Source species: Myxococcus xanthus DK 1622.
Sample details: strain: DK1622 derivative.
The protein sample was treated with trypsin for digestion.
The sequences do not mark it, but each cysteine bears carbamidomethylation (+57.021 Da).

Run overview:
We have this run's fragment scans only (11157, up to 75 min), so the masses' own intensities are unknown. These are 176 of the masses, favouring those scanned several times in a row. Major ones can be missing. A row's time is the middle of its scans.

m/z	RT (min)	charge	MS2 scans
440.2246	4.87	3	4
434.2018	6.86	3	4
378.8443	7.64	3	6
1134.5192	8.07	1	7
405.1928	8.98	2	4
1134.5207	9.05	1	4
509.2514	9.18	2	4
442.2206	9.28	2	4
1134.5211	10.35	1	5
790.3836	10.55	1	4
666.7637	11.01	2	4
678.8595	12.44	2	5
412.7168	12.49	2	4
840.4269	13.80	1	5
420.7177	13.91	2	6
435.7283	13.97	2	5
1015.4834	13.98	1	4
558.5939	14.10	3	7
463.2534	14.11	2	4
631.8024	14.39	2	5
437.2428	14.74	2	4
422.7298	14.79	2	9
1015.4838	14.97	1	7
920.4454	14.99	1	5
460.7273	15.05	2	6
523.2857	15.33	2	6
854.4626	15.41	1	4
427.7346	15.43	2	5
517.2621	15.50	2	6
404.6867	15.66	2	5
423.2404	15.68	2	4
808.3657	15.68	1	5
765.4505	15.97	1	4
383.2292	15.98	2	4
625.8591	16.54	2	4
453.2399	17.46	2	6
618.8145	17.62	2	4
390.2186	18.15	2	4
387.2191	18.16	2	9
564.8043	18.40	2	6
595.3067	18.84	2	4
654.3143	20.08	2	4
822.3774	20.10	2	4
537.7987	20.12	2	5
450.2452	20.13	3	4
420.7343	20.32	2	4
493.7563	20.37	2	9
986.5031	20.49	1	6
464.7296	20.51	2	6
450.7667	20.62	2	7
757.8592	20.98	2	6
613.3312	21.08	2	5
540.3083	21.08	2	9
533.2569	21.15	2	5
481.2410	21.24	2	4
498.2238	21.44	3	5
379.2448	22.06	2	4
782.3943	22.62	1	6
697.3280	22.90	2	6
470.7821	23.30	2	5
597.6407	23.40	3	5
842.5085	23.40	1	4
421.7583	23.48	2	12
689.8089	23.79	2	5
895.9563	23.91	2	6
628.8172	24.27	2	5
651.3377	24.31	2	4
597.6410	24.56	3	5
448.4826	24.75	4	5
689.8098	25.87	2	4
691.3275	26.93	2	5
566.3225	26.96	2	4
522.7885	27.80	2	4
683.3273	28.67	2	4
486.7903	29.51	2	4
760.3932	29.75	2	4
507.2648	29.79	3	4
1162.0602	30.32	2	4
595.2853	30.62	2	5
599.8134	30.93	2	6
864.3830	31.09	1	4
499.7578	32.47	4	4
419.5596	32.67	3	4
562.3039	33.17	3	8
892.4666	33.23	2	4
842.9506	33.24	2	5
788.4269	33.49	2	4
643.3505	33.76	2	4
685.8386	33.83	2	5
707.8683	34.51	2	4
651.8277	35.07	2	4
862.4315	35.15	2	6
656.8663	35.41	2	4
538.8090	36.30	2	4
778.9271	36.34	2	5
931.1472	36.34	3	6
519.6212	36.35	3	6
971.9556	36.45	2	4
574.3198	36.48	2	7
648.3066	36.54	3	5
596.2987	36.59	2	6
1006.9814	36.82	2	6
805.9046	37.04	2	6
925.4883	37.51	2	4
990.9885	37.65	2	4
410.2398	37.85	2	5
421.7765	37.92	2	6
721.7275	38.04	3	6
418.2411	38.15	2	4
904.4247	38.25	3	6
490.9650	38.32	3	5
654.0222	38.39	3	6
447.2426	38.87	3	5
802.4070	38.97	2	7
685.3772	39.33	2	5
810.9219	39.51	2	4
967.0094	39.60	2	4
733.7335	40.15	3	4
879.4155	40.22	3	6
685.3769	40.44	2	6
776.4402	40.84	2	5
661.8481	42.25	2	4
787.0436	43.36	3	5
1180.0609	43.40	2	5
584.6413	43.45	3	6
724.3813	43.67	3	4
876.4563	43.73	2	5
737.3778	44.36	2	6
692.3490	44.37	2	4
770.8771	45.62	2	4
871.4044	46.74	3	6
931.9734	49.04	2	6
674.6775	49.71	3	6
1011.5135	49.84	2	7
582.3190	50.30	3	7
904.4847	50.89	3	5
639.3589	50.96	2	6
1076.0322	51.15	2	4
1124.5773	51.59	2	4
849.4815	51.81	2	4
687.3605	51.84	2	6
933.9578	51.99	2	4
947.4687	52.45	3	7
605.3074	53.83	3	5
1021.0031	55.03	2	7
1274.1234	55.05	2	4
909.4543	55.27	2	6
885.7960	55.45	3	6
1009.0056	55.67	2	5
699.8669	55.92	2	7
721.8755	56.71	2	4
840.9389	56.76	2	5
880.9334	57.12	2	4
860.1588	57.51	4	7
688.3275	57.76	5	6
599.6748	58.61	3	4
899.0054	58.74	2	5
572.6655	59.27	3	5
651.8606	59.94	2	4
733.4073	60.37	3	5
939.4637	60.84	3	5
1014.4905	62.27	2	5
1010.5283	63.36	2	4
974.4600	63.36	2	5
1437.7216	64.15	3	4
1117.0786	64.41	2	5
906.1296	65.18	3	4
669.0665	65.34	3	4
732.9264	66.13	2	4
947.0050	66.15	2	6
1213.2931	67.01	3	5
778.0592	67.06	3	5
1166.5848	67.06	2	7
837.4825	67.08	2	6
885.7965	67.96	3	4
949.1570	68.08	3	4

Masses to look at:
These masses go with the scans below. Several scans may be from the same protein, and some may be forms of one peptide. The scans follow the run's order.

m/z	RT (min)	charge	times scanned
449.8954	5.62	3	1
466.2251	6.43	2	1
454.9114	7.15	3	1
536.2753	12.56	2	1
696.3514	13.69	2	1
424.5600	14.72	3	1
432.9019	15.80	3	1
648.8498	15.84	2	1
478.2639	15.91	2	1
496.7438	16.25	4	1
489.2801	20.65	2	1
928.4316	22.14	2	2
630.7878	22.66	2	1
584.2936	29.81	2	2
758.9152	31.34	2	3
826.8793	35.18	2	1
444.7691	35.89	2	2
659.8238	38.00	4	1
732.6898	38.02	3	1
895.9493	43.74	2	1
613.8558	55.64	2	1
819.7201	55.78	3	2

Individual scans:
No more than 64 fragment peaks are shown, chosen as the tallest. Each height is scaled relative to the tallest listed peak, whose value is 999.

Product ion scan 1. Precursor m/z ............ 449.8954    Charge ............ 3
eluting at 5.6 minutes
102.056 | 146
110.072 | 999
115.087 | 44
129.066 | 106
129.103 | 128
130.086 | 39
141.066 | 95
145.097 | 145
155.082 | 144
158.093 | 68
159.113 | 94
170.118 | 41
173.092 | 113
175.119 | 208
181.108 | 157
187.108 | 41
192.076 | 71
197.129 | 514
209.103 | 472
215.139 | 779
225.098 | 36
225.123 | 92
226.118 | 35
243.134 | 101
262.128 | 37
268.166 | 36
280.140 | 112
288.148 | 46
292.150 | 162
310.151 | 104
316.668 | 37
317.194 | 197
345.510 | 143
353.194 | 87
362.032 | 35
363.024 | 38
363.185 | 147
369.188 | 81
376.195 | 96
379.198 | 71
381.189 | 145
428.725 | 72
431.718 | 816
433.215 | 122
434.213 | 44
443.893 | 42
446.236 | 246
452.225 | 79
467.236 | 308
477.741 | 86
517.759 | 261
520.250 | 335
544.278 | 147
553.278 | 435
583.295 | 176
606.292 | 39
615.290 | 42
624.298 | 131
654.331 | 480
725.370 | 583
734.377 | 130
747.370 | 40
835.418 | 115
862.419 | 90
Top hit: ELATAHAAHEAAR
Estimated confidence: 99%
From: Sec-independent protein translocase protein TatC (tatC, Q1CZY2)
Assignments:
  110.072 imm(H)
  431.718 y8^2
  215.139 a2
  725.370 y7
  654.331 y6
  209.103 int. AH
  553.278 y11^2
  467.236 y9^2
  517.759 y10^2
  446.236 y4
  175.119 y1
  317.194 y3
  583.295 y5
  292.150 y5^2
  181.108 int. AH-CO
  363.185 y7^2
  544.278 y11-H2O^2
  102.056 a1
  145.097 int. AT-CO
  381.189 int. ATAH
  155.082 int. AT-H2O
  345.510 y10^3
  173.092 int. AT
  280.140 int. AHA
  310.151 int. TAH
  243.134 b2
  225.123 b2-H2O
  369.188 y11^3
  158.093 y1-NH3
  443.893 precursor-H2O^3

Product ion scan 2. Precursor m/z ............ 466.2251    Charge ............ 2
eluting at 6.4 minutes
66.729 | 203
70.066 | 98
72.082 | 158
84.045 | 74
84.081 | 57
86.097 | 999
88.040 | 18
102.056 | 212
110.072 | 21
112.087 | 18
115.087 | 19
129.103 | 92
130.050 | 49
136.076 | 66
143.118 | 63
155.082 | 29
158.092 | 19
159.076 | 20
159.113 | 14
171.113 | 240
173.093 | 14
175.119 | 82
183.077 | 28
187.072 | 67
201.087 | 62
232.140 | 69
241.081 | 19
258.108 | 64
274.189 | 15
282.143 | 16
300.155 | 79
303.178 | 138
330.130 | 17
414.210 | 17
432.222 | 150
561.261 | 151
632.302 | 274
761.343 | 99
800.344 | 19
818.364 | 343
Top hit: LGEAEEAGR
Estimated confidence: 90%
From: Sec-independent protein translocase protein TatC (tatC, Q1CZY2)
Assignments:
  86.097 imm(L/I)
  818.364 y8
  632.302 y6
  171.113 b2
  102.056 imm(E)
  561.261 y5
  432.222 y4
  303.178 y3
  761.343 y7
  175.119 y1
  300.155 b3
  84.045 imm(E-H2O)
  232.140 y2
  187.072 int. GE
  258.108 int. GEA
  143.118 a2
  201.087 int. EA
  183.077 int. EA-H2O
  159.076 int. GE-CO
  158.092 y1-NH3
  800.344 y8-H2O
  112.087 imm(R-NH3)
  414.210 y4-H2O
  330.130 int. EAE
  282.143 b3-H2O
  173.093 int. EA-CO

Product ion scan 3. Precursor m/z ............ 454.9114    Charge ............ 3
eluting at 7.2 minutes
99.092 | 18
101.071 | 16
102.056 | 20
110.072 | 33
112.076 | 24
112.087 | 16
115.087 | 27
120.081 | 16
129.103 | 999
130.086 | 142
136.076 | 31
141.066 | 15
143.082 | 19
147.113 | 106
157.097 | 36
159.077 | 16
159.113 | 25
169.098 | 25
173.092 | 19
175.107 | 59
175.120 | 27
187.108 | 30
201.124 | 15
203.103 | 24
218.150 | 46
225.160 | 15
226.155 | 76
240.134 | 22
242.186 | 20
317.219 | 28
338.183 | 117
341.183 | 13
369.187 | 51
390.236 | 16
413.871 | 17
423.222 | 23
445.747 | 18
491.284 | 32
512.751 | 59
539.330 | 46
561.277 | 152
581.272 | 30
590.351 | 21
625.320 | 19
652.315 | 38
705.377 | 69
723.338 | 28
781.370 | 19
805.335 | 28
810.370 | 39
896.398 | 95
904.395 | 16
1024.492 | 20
Top hit: LKPKDEGYDVAK
Estimated confidence: 90%
From: Type VI secretion protein (MXAN_4808, Q1D304)
Assignments:
  129.103 y1-H2O
  561.277 y10^2
  130.086 y1-NH3
  147.113 y1
  896.398 y8
  512.751 y9^2
  218.150 y2
  136.076 imm(Y)
  317.219 y3
  159.113 y3^2
  242.186 b2
  102.056 imm(E)
  1024.492 y9
  625.320 y11^2
  781.370 y7
  225.160 b2-NH3
  201.124 y2-NH3
  341.183 int. PKD

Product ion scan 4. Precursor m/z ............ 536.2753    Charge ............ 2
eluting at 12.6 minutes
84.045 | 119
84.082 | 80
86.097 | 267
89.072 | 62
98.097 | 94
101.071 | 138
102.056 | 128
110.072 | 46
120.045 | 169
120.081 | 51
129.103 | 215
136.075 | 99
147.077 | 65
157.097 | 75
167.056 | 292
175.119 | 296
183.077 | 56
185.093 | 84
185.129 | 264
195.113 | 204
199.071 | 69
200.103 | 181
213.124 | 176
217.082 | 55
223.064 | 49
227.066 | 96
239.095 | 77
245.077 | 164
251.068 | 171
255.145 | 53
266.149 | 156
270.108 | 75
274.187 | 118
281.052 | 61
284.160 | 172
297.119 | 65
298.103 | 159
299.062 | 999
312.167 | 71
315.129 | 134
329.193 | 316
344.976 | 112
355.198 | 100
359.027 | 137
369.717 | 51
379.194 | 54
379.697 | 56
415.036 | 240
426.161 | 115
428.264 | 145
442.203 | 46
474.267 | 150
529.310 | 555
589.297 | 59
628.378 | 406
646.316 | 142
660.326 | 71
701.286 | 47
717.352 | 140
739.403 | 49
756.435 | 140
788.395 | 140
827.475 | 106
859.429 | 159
Top hit: EDAQVTVGPR
Estimated confidence: 99%
From: Alpha-2-macroglobulin (MXAN_2974, Q1D840)
Assignments:
  529.310 y5
  628.378 y6
  329.193 y3
  175.119 y1
  245.077 b2
  298.103 b3-H2O
  428.264 y4
  756.435 y7
  101.071 imm(Q)
  315.129 int. DAQ
  102.056 a1
  84.045 imm(E-H2O)
  426.161 b4-H2O
  827.475 y8
  355.198 int. TVGP
  227.066 b2-H2O
  312.167 y3-NH3
  217.082 a2
  255.145 y2-NH3
  369.717 y7-H2O^2

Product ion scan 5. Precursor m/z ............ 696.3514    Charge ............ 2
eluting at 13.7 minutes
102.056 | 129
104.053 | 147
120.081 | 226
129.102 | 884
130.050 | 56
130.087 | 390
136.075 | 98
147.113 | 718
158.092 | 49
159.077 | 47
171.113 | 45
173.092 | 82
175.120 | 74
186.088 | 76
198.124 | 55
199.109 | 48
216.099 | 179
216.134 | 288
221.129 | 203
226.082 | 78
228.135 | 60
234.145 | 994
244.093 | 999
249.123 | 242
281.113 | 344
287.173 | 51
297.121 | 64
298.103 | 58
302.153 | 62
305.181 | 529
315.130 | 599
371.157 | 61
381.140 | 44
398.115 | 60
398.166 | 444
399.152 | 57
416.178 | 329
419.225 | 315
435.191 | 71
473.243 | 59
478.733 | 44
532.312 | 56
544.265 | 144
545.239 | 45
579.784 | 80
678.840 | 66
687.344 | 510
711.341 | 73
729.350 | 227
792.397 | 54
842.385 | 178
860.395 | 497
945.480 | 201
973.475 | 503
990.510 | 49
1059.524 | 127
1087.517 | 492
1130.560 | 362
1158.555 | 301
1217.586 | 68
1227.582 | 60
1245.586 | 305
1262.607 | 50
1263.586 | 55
Top hit: ENTRVEMLNASK
Estimated confidence: 99%
From: Type VI secretion protein (MXAN_4808, Q1D304)
Assignments:
  244.093 b2
  234.145 y2
  129.102 y1-H2O
  147.113 y1
  305.181 y3
  687.344 precursor-H2O^2
  973.475 b8
  860.395 b7
  1087.517 b9
  130.087 y1-NH3
  1130.560 a10
  419.225 y4
  1245.586 b11
  1158.555 b10
  216.134 y2-H2O
  729.350 b6
  945.480 a8
  216.099 a2
  842.385 b7-H2O
  104.053 imm(M)
  544.265 b9^2
  102.056 a1
  1059.524 a9
  579.784 b10^2
  226.082 b2-H2O
  186.088 int. NA
  711.341 b6-H2O
  1227.582 b11-H2O
  228.135 int. LN
  473.243 int. VEML
  532.312 y5
  792.397 y7
  287.173 y3-H2O
  158.092 int. NA-CO
  159.077 int. AS
  478.733 b8-NH3^2

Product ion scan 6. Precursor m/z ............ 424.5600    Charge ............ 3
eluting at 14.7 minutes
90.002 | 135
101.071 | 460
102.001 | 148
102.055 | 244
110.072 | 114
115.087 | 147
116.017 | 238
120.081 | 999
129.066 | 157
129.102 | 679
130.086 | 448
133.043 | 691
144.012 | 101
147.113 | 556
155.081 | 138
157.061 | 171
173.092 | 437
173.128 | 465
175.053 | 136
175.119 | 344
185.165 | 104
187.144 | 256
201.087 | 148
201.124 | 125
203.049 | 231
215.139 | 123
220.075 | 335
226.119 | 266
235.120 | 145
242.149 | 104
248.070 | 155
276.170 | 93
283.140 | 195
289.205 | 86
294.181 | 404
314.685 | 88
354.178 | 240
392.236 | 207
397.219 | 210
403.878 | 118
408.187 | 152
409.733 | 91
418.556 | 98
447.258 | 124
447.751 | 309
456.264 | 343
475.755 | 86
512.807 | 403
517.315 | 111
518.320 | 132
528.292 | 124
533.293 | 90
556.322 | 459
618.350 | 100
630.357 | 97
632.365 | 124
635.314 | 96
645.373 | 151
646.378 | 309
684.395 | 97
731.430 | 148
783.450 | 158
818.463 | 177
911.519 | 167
Top hit: CSLQVRPHFK
Estimated confidence: 99%
From: Type VI secretion protein (MXAN_4808, Q1D304)
Assignments:
  120.081 imm(F)
  133.043 a1
  129.102 y1-H2O
  147.113 y1
  173.128 int. SL-CO
  101.071 imm(Q)
  556.322 y9^2
  130.086 y1-NH3
  294.181 y2
  512.807 y8^2
  456.264 y7^2
  220.075 a2
  447.751 y7-NH3^2
  392.236 y6^2
  911.519 y7
  248.070 b2
  235.120 int. PH
  201.124 int. SL
  528.292 y4
  110.072 imm(H)
  242.149 int. LQ
  418.556 precursor-H2O^3
  684.395 y5
  276.170 y2-H2O

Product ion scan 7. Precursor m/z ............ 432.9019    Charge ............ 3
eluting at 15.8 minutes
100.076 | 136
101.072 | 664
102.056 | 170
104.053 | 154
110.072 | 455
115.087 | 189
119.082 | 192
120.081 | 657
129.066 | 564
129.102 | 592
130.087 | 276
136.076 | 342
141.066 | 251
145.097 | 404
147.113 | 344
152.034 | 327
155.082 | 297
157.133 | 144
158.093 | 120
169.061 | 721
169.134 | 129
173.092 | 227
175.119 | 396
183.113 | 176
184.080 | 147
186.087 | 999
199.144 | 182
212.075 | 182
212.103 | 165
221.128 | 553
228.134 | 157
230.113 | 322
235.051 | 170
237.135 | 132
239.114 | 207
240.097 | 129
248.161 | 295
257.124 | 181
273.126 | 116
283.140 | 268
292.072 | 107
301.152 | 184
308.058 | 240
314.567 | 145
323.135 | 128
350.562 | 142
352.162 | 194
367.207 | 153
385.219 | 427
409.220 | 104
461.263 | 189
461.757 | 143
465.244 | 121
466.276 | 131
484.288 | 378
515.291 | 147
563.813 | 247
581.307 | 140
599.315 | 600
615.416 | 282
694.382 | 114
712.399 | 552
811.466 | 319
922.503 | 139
Top hit: GQATQVLDVHTK
Estimated confidence: 99%
From: DUF4292 domain-containing protein (MXAN_4668, Q1D3D9)
Assignments:
  186.087 b2
  169.061 b2-NH3
  101.072 imm(Q)
  599.315 y5
  129.102 y1-H2O
  712.399 y6
  110.072 imm(H)
  385.219 y3
  145.097 int. AT-CO
  484.288 y4
  147.113 y1
  230.113 int. TQ
  811.466 y7
  155.082 int. AT-H2O
  248.161 y2
  130.087 y1-NH3
  283.140 int. QAT-H2O
  173.092 int. AT
  239.114 b3-H2O
  352.162 int. DVH
  461.263 y8-H2O^2
  301.152 int. QAT
  257.124 b3
  212.103 int. TQ-H2O
  228.134 int. QV
  367.207 y3-H2O
  461.757 y8-NH3^2
  581.307 y5-H2O
  922.503 y8-NH3
  237.135 int. VH
  466.276 y4-H2O
  240.097 b3-NH3
  465.244 int. LDVH
  158.093 a2
  694.382 y6-H2O

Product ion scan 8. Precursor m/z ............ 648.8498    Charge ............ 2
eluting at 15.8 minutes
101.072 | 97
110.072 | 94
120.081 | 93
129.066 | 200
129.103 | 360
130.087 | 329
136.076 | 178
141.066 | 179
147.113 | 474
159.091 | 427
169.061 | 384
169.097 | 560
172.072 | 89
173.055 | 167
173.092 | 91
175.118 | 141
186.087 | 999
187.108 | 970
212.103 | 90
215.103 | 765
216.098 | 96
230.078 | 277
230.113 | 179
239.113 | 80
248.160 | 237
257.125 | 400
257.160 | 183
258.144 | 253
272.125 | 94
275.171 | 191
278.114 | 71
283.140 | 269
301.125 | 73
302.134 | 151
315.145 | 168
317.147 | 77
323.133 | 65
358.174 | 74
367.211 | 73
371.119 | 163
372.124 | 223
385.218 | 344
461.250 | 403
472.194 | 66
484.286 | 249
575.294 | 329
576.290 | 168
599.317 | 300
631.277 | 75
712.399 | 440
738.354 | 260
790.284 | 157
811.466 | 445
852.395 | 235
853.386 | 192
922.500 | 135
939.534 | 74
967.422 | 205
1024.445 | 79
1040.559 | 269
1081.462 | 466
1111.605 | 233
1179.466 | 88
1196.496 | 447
Same neutral mass as scan 7, in a different charge state and at about the same time. Shared peaks include scan 7's b3, y1, y2, y3, y4, y5, y6 and y7.
Top hit: GQATQVLDVHTK
Estimated confidence: 99%
From: DUF4292 domain-containing protein (MXAN_4668, Q1D3D9)
Assignments:
  186.087 b2
  147.113 y1
  811.466 y7
  712.399 y6
  257.125 b3
  169.061 b2-NH3
  129.103 y1-H2O
  385.218 y3
  130.087 y1-NH3
  599.317 y5
  1040.559 y9
  484.286 y4
  248.160 y2
  1111.605 y10
  922.500 y8-NH3
  101.072 imm(Q)
  110.072 imm(H)
  239.113 b3-H2O
  358.174 b4
  939.534 y8
  367.211 y3-H2O

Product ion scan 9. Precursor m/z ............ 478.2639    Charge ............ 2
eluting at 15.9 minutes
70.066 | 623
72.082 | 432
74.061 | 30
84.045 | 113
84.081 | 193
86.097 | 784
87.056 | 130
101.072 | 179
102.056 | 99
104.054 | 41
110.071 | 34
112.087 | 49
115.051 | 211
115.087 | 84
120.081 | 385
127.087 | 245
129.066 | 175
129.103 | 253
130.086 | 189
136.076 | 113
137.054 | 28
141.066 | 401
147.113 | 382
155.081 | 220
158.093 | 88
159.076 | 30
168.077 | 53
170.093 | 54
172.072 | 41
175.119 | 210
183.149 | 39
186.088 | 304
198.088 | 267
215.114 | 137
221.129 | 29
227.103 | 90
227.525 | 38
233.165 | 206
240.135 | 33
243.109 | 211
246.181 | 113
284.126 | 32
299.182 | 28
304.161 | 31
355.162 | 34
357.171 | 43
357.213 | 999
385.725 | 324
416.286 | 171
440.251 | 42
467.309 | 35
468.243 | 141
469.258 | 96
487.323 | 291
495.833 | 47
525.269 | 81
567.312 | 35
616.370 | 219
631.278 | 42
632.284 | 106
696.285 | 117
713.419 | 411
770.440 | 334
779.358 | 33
Top hit: GGAGPEAGLVK
Estimated confidence: 99%
From: Alpha-2-macroglobulin (MXAN_2974, Q1D840)
Assignments:
  357.213 y7^2
  86.097 imm(L/I)
  70.066 imm(P)
  72.082 imm(V)
  713.419 y7
  147.113 y1
  770.440 y8
  385.725 y8^2
  186.088 b3
  487.323 y5
  129.103 y1-H2O
  127.087 int. GP-CO
  155.081 int. GP
  616.370 y6
  115.051 b2
  243.109 b4
  84.081 imm(K-NH3)
  130.086 y1-NH3
  101.072 int. GA-CO
  129.066 int. GA
  416.286 y4
  468.243 int. PEAGL
  215.114 a4
  87.056 a2
  246.181 y2
  84.045 imm(E-H2O)
  102.056 imm(E)
  469.258 precursor-H2O^2
  227.103 int. PE
  158.093 a3
  168.077 b3-H2O
  567.312 int. PEAGLV
  355.162 int. AGPE
  284.126 int. GPE

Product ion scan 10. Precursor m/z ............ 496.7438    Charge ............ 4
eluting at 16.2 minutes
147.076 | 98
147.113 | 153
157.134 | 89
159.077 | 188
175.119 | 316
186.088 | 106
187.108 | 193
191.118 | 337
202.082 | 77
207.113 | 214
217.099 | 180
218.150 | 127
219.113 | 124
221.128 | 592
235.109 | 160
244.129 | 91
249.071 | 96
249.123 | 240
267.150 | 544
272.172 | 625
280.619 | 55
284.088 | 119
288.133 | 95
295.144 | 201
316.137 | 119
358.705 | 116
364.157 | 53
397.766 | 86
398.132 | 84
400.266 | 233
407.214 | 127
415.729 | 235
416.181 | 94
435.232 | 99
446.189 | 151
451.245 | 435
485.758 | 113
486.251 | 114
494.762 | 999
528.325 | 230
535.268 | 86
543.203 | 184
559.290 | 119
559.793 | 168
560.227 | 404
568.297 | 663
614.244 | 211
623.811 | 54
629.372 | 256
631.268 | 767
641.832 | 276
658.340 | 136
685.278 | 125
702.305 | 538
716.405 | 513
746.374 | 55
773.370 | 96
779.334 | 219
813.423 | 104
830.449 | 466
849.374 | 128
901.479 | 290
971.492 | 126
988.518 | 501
Top hit: KDSDNAAFFSANSTQKPR
Estimated confidence: 99%
From: Type VI secretion protein (MXAN_4808, Q1D304)
Assignments:
  494.762 y9^2
  631.268 b6
  568.297 y10^2
  272.172 y2
  267.150 int. FF-CO
  702.305 b7
  716.405 y6
  988.518 y9
  830.449 y7
  451.245 y8^2
  560.227 b5
  191.118 int. AF-CO
  175.119 y1
  901.479 y8
  641.832 y11^2
  629.372 y5
  415.729 y7^2
  400.266 y3
  528.325 y4
  207.113 int. FS-CO
  614.244 b6-NH3
  295.144 int. FF
  159.077 int. SA
  543.203 b5-NH3
  217.099 int. FS-H2O
  235.109 int. FS
  446.189 b4
  849.374 b8
  407.214 y7-NH3^2
  971.492 y9-NH3
  685.278 b7-NH3
  219.113 int. AF
  559.290 y10-H2O^2
  316.137 b6^2
  358.705 y6^2
  486.251 y9-NH3^2
  485.758 y9-H2O^2
  186.088 int. NA
  813.423 y7-NH3
  416.181 b8-H2O^2
  244.129 b2
  202.082 int. NS
  280.619 b5^2

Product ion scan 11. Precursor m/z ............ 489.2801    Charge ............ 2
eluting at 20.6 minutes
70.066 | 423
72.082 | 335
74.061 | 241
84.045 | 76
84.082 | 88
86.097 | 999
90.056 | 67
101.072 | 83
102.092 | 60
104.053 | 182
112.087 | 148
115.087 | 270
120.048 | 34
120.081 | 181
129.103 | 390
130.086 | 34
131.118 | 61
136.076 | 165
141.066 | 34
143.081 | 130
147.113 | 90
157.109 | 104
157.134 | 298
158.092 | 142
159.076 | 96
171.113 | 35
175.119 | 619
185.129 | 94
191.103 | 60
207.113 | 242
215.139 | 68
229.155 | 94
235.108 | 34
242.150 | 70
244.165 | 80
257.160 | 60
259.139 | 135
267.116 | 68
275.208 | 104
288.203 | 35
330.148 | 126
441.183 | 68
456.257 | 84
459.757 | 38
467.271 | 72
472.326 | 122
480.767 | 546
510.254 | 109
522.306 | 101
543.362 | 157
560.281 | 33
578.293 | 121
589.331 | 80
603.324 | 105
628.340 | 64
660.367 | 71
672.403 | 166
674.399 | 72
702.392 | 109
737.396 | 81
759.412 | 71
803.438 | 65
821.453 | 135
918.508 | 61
Top hit: RGLEFVTR
Estimated confidence: 99%
From: GDP-mannose 4,6-dehydratase (gmd, Q1D1J6)
Assignments:
  86.097 imm(L/I)
  175.119 y1
  480.767 precursor-NH3^2
  72.082 imm(V)
  74.061 imm(T)
  120.081 imm(F)
  112.087 imm(R-NH3)
  158.092 y1-NH3
  259.139 y2-NH3
  821.453 y7
  702.392 b6
  603.324 b5
  157.109 y1-H2O
  522.306 y4
  456.257 b4
  84.045 imm(E-H2O)
  674.399 a6
  803.438 b7

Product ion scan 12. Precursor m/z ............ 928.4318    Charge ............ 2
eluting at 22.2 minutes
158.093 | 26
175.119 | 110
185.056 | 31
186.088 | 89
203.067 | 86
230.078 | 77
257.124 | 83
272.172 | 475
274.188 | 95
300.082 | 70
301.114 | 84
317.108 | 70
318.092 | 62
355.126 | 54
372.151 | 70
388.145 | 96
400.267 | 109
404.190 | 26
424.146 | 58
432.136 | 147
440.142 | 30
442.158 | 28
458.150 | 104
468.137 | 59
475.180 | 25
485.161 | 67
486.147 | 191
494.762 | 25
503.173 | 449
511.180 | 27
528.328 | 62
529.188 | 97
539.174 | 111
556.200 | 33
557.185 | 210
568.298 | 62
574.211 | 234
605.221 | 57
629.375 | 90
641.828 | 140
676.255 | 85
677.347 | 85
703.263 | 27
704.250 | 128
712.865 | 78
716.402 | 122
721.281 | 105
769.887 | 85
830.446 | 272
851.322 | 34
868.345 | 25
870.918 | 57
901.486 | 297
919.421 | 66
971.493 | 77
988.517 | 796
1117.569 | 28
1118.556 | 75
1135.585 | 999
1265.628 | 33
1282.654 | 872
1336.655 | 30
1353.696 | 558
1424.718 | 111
Against scan 10, this peptide measures about 128.10 Da lighter. Recurring here: scan 10's y5, y6, y7, y8, y9, y9^2, y10^2 and y11^2. Moved by the same mass: that scan's b4 to 318.092 (b3 here), b5 to 432.136 (b4 here), b6 to 503.173 (b5 here), b7 to 574.211 (b6 here), b8 to 721.281 (b7 here).
Top hit: DSDNAAFFSANSTQKPR
Estimated confidence: 99%
From: Type VI secretion protein (MXAN_4808, Q1D304)
Assignments:
  1135.585 y10
  1282.654 y11
  988.517 y9
  1353.696 y12
  272.172 y2
  503.173 b5
  901.486 y8
  830.446 y7
  574.211 b6
  557.185 b6-NH3
  486.147 b5-NH3
  432.136 b4
  641.828 y11^2
  704.250 b7-NH3
  716.402 y6
  1424.718 y13
  175.119 y1
  400.267 y3
  721.281 b7
  388.145 int. SDNA
  629.375 y5
  186.088 int. NA
  203.067 b2
  677.347 y12^2
  769.887 y14^2
  301.114 int. DNA
  257.124 int. NAA
  712.865 y13^2
  230.078 int. DN
  971.493 y9-NH3
  1118.556 y10-NH3
  372.151 int. DNAA
  317.108 int. SDN
  300.082 b3-H2O
  485.161 b5-H2O
  919.421 precursor-H2O^2
  528.328 y4
  318.092 b3
  568.298 y10^2
  870.918 y16^2
  851.322 b8-NH3
  556.200 b6-H2O
  1265.628 y11-NH3
  185.056 b2-H2O
  1336.655 y12-NH3
  1117.569 y10-H2O
  703.263 b7-H2O
  404.190 int. NAAF
  158.093 y1-NH3
  494.762 y9^2
  868.345 b8
  475.180 a5

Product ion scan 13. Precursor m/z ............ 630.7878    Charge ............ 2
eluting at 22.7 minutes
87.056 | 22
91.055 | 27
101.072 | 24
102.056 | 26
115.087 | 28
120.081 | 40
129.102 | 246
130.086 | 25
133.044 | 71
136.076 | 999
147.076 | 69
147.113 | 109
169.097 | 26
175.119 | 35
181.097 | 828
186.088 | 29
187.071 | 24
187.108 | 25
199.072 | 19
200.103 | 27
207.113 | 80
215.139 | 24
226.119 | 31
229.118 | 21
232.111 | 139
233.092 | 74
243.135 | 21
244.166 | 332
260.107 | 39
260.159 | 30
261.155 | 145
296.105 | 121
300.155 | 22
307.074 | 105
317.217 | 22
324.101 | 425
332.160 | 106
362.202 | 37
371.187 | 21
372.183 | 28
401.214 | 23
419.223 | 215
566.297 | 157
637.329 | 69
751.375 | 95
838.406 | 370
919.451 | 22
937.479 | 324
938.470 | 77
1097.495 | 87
Top hit: YCVSNAFGTNK
Estimated confidence: 99%
From: Lipoprotein (MXAN_5392, Q1D1D4)
Assignments:
  136.076 imm(Y)
  324.101 b2
  838.406 y8
  937.479 y9
  129.102 y1-H2O
  419.223 y4
  566.297 y5
  261.155 y2
  232.111 int. CV-CO
  296.105 a2
  147.113 y1
  751.375 y7
  1097.495 y10
  133.044 imm(C(cam))
  637.329 y6
  120.081 imm(F)
  260.107 int. CV
  362.202 y3
  186.088 int. NA
  169.097 int. VS-H2O
  130.086 y1-NH3
  187.108 int. VS
  401.214 y4-H2O
  87.056 imm(N)
  919.451 y9-H2O

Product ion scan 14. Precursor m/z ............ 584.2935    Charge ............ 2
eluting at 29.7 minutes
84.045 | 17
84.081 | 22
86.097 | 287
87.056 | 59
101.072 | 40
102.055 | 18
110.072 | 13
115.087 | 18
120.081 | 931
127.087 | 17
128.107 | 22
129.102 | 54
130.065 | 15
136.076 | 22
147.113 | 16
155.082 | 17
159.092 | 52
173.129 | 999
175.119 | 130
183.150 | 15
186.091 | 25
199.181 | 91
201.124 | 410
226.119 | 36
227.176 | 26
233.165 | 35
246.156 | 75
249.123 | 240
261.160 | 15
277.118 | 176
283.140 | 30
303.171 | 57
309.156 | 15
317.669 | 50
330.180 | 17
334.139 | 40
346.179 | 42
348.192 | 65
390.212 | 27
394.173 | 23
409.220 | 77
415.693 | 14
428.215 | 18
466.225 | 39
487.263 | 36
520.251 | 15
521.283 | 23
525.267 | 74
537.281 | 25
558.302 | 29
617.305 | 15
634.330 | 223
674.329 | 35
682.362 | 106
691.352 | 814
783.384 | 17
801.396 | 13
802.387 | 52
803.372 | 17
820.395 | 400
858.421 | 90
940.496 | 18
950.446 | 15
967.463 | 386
Top hit: SLFEGPQYAR
Estimated confidence: 99%
From: Type VI secretion protein (MXAN_4808, Q1D304)
Assignments:
  173.129 a2
  120.081 imm(F)
  691.352 y6
  201.124 b2
  820.395 y7
  967.463 y8
  86.097 imm(L/I)
  249.123 int. FE-CO
  634.330 y5
  277.118 int. FE
  175.119 y1
  409.220 y3
  246.156 y2
  348.192 b3
  802.387 y7-H2O
  317.669 y5^2
  346.179 y6^2
  101.072 imm(Q)
  334.139 int. FEG
  226.119 int. PQ
  674.329 y6-NH3
  233.165 int. LF-CO
  283.140 int. GPQ
  537.281 y4
  136.076 imm(Y)
  102.055 imm(E)
  84.045 imm(E-H2O)
  155.082 int. GP
  330.180 b3-H2O
  127.087 int. GP-CO
  803.372 y7-NH3
  309.156 y5-NH3^2
  261.160 int. LF
  520.251 y4-NH3
  617.305 y5-NH3
Likely also present: VRPAGSNPLGGWAGPGTR (3+), giving y5 487.263, y6 558.302, b7 682.362, y8 801.396, y9 858.421

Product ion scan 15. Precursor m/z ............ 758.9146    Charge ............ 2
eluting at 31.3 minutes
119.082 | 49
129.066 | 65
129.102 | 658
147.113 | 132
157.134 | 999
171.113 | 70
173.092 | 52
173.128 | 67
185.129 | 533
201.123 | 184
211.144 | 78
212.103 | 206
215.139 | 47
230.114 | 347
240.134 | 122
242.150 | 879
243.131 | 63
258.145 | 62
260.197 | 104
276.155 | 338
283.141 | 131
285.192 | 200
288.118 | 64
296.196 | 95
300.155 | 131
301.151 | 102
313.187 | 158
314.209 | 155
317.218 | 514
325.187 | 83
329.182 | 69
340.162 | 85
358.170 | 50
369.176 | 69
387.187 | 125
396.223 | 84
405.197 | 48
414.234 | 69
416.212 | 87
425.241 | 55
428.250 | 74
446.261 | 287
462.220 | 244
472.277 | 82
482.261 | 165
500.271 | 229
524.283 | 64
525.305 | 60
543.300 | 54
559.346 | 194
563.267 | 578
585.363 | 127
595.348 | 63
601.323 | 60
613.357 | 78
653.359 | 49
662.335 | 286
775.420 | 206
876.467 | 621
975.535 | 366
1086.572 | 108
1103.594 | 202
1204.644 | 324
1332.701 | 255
Top hit: ALGATQVTLVTGEKE
Estimated confidence: 99%
From: Iron ABC transporter (MXAN_6081, Q1CZF7)
Assignments:
  157.134 a2
  242.150 b3
  876.467 y8
  563.267 y5
  185.129 b2
  975.535 y9
  230.114 int. TQ
  276.155 y2
  1204.644 y11
  662.335 y6
  1332.701 y13
  462.220 y4
  775.420 y7
  212.103 int. TQ-H2O
  1103.594 y10
  285.192 a4
  201.123 int. VT
  313.187 b4
  314.209 int. VTL
  283.141 int. ATQ-H2O
  387.187 y3-H2O
  1086.572 y10-NH3
  301.151 int. ATQ
  296.196 int. VTL-H2O
  416.212 int. TGEK
  396.223 b5-H2O
  171.113 int. LG
  414.234 b5
  329.182 int. TQV
  173.128 int. VT-CO
  129.066 int. GA
  524.283 b6-H2O
  288.118 int. TGE
  258.145 y2-H2O
  543.300 y10-H2O^2
  173.092 int. AT
  358.170 int. GATQ
  405.197 y3
  215.139 int. TL

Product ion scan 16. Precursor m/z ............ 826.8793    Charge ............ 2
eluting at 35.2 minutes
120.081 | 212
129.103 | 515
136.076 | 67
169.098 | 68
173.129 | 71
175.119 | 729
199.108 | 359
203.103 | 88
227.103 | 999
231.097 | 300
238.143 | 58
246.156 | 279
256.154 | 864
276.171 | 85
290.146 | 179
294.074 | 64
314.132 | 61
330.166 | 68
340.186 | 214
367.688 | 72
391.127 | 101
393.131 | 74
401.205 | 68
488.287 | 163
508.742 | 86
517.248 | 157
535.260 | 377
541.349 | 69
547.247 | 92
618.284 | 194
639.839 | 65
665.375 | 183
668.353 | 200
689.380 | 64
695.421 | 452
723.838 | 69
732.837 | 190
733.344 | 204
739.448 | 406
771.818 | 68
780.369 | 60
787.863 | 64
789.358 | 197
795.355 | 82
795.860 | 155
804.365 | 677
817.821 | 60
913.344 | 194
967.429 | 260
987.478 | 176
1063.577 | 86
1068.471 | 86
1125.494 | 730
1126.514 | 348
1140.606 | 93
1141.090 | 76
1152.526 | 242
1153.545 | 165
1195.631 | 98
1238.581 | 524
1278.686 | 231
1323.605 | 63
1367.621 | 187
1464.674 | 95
Top hit: TSPELGTYWAQEDR
Estimated confidence: 99%
From: Alpha-2-macroglobulin (MXAN_2974, Q1D840)
Assignments:
  1125.494 y9
  175.119 y1
  804.365 y6
  1238.581 y10
  967.429 y7
  340.186 int. PEL
  733.344 y12^2 M+1
  618.284 y5
  732.837 y12^2
  1367.621 y11
  290.146 y2
  1464.674 y12
  547.247 y4
  1068.471 y8
  723.838 y12-H2O^2
  401.205 int. ELGT
  136.076 imm(Y)
  314.132 int. SPE

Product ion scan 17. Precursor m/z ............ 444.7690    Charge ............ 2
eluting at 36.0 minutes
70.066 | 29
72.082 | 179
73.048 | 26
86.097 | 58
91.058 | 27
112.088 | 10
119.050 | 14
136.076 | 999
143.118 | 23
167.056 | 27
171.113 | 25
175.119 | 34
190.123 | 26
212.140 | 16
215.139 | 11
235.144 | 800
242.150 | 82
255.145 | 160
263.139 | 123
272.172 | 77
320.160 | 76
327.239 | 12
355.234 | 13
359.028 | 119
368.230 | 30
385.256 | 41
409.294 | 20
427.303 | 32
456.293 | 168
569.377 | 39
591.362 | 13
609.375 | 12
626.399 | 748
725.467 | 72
Top hit: YVGLALPR
Estimated confidence: 99%
From: Type VI secretion protein (MXAN_4808, Q1D304)
Assignments:
  136.076 imm(Y)
  235.144 a2
  626.399 y6
  72.082 imm(V)
  456.293 y4
  255.145 y2-NH3
  263.139 b2
  242.150 int. GLA
  272.172 y2
  320.160 b3
  725.467 y7
  86.097 imm(L/I)
  385.256 y3
  569.377 y5
  175.119 y1
  368.230 y3-NH3
  70.066 imm(P)
  171.113 int. GL
  143.118 int. GL-CO
  355.234 int. GLAL
  609.375 y6-NH3
  112.088 imm(R-NH3)

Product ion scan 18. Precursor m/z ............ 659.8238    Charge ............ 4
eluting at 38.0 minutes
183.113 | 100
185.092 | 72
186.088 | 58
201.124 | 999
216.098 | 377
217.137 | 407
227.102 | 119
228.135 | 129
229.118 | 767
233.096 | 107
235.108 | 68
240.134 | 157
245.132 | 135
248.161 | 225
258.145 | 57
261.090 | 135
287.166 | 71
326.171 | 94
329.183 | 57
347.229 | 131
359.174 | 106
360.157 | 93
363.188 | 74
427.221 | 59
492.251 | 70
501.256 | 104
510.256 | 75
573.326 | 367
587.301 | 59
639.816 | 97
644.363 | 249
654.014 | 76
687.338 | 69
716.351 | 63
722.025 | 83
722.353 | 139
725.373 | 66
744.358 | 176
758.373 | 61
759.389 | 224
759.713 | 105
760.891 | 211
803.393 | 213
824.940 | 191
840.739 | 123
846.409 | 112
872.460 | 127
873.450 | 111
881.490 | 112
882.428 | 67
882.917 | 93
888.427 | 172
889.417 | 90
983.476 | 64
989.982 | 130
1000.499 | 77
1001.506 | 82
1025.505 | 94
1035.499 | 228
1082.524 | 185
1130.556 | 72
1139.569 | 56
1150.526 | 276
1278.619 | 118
Top hit: VEMLNASKEDLQKDFEDAPEVTK
Estimated confidence: 99%
From: Type VI secretion protein (MXAN_4808, Q1D304)
Assignments:
  201.124 a2
  229.118 b2
  217.137 int. ML-CO
  573.326 y5
  1150.526 y10
  644.363 y6
  1035.499 y9
  248.161 y2
  759.389 y7
  803.393 y21^3
  1082.524 y19^2
  888.427 y8
  240.134 int. KE-H2O
  722.353 y19^3 M+1
  261.090 int. EM
  245.132 int. ML
  347.229 y3
  989.982 y17^2
  228.135 int. LN
  227.102 int. PE
  1278.619 y11
  846.409 y22^3
  873.450 b8
  233.096 int. EM-CO
  359.174 int. MLN
  759.713 y20^3
  639.816 y11^2
  326.171 int. PEV
  1025.505 y18^2
  360.157 b3
  722.025 y19^3
  1130.556 y20-NH3^2
  287.166 y5^2
  882.428 y15^2
  427.221 int. PEVT
  186.088 int. NA
  258.145 int. KE
Likely also present: TNLKALYTAQKSFFSEK (3+), giving b2 216.098, b3 329.183, y3 363.188, y4 510.256, y6 744.358

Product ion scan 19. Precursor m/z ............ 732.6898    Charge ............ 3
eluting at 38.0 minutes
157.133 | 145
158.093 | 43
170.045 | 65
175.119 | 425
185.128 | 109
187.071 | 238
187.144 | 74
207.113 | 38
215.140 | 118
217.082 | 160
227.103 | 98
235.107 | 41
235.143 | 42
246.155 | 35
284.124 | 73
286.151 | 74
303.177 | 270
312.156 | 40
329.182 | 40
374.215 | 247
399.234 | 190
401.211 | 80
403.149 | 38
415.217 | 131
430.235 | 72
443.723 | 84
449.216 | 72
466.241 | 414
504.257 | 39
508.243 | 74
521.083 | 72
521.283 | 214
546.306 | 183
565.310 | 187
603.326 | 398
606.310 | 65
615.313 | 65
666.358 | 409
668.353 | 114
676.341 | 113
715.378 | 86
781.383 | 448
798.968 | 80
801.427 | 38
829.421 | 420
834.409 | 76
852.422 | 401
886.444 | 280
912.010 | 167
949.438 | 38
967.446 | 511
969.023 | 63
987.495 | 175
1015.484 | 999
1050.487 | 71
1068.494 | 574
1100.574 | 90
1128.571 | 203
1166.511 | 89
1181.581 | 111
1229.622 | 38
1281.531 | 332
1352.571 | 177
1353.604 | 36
Top hit: RIEFGPEGELTDADTVYQR
Estimated confidence: 99%
From: DUF4292 domain-containing protein (MXAN_4668, Q1D3D9)
Assignments:
  1015.484 b9
  1068.494 y9
  967.446 y8
  781.383 y6
  175.119 y1
  829.421 b7
  466.241 y3
  666.358 y5
  852.422 y7
  603.326 b5
  886.444 b8
  303.177 y2
  187.071 int. EG
  1128.571 b10
  399.234 b3
  565.310 y4
  546.306 b4
  987.495 a9
  217.082 int. TD
  415.217 b7^2
  215.140 int. LT
  1181.581 y10
  227.103 int. PE
  1100.574 a10
  443.723 b8^2
  834.409 y7-H2O
  508.243 b9^2
  187.144 int. LT-CO
  286.151 y2-NH3
  284.124 int. GPE
  449.216 y3-NH3
  1050.487 y9-H2O
  606.310 b11-H2O^2
  615.313 b11^2
  158.093 y1-NH3
  949.438 y8-H2O
  403.149 int. TDAD
  801.427 a7
  1229.622 b11

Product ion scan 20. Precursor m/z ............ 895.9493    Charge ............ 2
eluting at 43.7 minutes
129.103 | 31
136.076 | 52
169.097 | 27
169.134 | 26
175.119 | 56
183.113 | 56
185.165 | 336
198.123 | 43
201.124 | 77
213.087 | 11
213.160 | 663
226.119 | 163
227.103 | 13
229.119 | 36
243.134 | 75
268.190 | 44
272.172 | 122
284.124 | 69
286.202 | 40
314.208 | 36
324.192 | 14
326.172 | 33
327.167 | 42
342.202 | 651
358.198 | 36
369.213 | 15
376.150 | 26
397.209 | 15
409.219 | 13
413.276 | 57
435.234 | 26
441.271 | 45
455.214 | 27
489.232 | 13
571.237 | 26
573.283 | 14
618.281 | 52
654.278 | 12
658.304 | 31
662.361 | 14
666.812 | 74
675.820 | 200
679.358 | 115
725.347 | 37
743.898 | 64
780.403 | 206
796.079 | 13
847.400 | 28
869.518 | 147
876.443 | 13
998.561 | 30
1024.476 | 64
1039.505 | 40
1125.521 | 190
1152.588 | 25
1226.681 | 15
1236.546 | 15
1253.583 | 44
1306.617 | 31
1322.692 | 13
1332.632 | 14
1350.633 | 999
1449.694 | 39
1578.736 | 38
Top hit: VLEVPQTEDTPFYPR
Estimated confidence: 99%
From: GDP-mannose 4,6-dehydratase (gmd, Q1D1J6)
Assignments:
  1350.633 y11
  213.160 b2
  342.202 b3
  185.165 a2
  780.403 y6
  675.820 y11^2
  1125.521 y9
  226.119 int. PQ
  272.172 y2
  679.358 y5
  201.124 int. EV-CO
  243.134 int. LE
  666.812 y11-H2O^2
  1024.476 y8
  413.276 a4
  175.119 y1
  136.076 imm(Y)
  441.271 b4
  1253.583 y10
  198.123 int. PQ-CO
  327.167 int. PQT
  1449.694 y12
  1578.736 y13
  725.347 y12^2
  314.208 a3
  229.119 int. EV
  326.172 int. EVP
  571.237 int. PQTED
  435.234 y3
  1236.546 y10-NH3
  1332.632 y11-H2O
  324.192 b3-H2O

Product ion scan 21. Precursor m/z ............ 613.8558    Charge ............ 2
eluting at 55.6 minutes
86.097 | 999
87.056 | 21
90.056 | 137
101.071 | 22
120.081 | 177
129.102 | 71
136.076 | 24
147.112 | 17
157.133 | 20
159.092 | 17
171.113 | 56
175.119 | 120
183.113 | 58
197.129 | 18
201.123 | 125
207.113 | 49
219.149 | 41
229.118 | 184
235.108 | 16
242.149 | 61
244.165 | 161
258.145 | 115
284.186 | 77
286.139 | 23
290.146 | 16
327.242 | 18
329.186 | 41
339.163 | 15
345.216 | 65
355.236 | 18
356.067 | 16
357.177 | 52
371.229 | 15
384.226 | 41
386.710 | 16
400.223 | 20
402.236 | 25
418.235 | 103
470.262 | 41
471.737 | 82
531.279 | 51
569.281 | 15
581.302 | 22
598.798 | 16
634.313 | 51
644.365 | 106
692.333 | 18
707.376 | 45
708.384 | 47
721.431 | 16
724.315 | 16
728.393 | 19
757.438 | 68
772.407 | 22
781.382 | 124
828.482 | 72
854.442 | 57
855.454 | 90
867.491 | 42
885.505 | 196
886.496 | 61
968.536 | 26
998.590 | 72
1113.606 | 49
Top hit: LDLGALLEGTPK
Estimated confidence: 99%
From: Alpha-2-macroglobulin (MXAN_2974, Q1D840)
Assignments:
  86.097 imm(L/I)
  885.505 y9
  229.118 b2
  244.165 y2
  201.123 a2
  644.365 y6
  828.482 y8
  998.590 y10
  129.102 y1-H2O
  757.438 y7
  345.216 y3
  242.149 int. LGA
  171.113 int. LG
  357.177 int. DLGA
  531.279 y5
  1113.606 y11
  867.491 y9-H2O
  384.226 y4-H2O
  470.262 b5
  402.236 y4
  286.139 int. DLG
  355.236 int. LGAL
  147.112 y1

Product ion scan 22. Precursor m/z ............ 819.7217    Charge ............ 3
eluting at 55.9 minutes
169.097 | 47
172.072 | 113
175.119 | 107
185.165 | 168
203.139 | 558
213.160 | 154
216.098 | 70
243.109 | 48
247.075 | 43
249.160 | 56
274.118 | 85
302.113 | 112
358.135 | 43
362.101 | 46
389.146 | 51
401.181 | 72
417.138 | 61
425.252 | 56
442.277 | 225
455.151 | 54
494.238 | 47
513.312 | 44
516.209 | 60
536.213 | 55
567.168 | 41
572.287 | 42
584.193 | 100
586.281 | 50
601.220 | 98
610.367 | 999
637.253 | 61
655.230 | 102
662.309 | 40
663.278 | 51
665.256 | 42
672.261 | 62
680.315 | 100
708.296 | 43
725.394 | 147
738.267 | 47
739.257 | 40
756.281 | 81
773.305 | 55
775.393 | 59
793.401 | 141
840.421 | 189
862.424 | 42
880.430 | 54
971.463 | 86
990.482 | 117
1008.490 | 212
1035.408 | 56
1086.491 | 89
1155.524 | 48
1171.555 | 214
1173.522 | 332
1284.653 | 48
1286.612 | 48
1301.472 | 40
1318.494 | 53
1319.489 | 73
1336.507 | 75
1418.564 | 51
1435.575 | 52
Top hit: ELNHWLSQYISDMDDPAPAVR
Estimated confidence: 99%
From: Type VI secretion protein (MXAN_4808, Q1D304)
Assignments:
  610.367 y6
  1173.522 y11
  442.277 y4
  1171.555 b9
  1008.490 b8
  840.421 y8
  725.394 y7
  793.401 b6
  990.482 b8-H2O
  175.119 y1
  680.315 b5
  1086.491 y10
  971.463 y9
  216.098 int. SQ
  775.393 b6-H2O
  425.252 y4-NH3
  880.430 b7
  586.281 b9^2
  1286.612 y12
  169.097 int. PA
  494.238 b4
  362.101 int. DMD
  513.312 y5
  247.075 int. DM
  862.424 b7-H2O
  662.309 b5-H2O

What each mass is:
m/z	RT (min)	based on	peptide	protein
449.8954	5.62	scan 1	ELATAHAAHEAAR	tatC
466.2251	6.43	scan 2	LGEAEEAGR	tatC
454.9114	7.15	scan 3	LKPKDEGYDVAK	Type VI secretion protein (Q1D304)
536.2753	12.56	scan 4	EDAQVTVGPR	Alpha-2-macroglobulin (Q1D840)
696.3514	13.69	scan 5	ENTRVEMLNASK	Type VI secretion protein (Q1D304)
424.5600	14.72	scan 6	CSLQVRPHFK	Type VI secretion protein (Q1D304)
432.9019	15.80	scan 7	GQATQVLDVHTK	DUF4292 domain-containing protein (Q1D3D9)
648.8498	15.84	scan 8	GQATQVLDVHTK	DUF4292 domain-containing protein (Q1D3D9)
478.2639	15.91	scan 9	GGAGPEAGLVK	Alpha-2-macroglobulin (Q1D840)
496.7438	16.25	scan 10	KDSDNAAFFSANSTQKPR	Type VI secretion protein (Q1D304)
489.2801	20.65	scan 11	RGLEFVTR	gmd
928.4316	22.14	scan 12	DSDNAAFFSANSTQKPR	Type VI secretion protein (Q1D304)
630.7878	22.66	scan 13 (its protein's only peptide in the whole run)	YCVSNAFGTNK	Lipoprotein (Q1D1D4) (rests on one peptide)
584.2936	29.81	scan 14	SLFEGPQYAR	Type VI secretion protein (Q1D304)
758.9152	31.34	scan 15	ALGATQVTLVTGEKE	Iron ABC transporter (Q1CZF7)
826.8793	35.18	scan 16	TSPELGTYWAQEDR	Alpha-2-macroglobulin (Q1D840)
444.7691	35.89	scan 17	YVGLALPR	Type VI secretion protein (Q1D304)
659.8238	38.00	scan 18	VEMLNASKEDLQKDFEDAPEVTK	Type VI secretion protein (Q1D304)
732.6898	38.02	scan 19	RIEFGPEGELTDADTVYQR	DUF4292 domain-containing protein (Q1D3D9)
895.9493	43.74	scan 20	VLEVPQTEDTPFYPR	gmd
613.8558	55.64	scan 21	LDLGALLEGTPK	Alpha-2-macroglobulin (Q1D840)
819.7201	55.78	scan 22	ELNHWLSQYISDMDDPAPAVR	Type VI secretion protein (Q1D304)

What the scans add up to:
- Scans 1 and 2: 2 peptides of Sec-independent protein translocase protein TatC (tatC, Q1CZY2). These scans cover residues 161-169 and 278-290 of its 401 residues.
- Scans 3, 5, 6, 10, 12, 14, 17, 18 and 22: 9 peptides of Type VI secretion protein (MXAN_4808, Q1D304). These scans cover residues 31-42, 112-138, 216-225, 237-244, 353-370, 424-444 and 468-477 of its 494 residues.
- Scans 4, 9, 16 and 21: 4 peptides of Alpha-2-macroglobulin (MXAN_2974, Q1D840). These scans cover residues 223-234, 1534-1544, 1709-1722 and 1794-1803 of its 2008 residues.
- Scans 7, 8 and 19: 2 peptides of DUF4292 domain-containing protein (MXAN_4668, Q1D3D9). These scans cover residues 20-38 and 167-178 of its 278 residues.
- Scans 11 and 20: 2 peptides of GDP-mannose 4,6-dehydratase (gmd, Q1D1J6). These scans cover residues 132-146 and 184-191 of its 324 residues.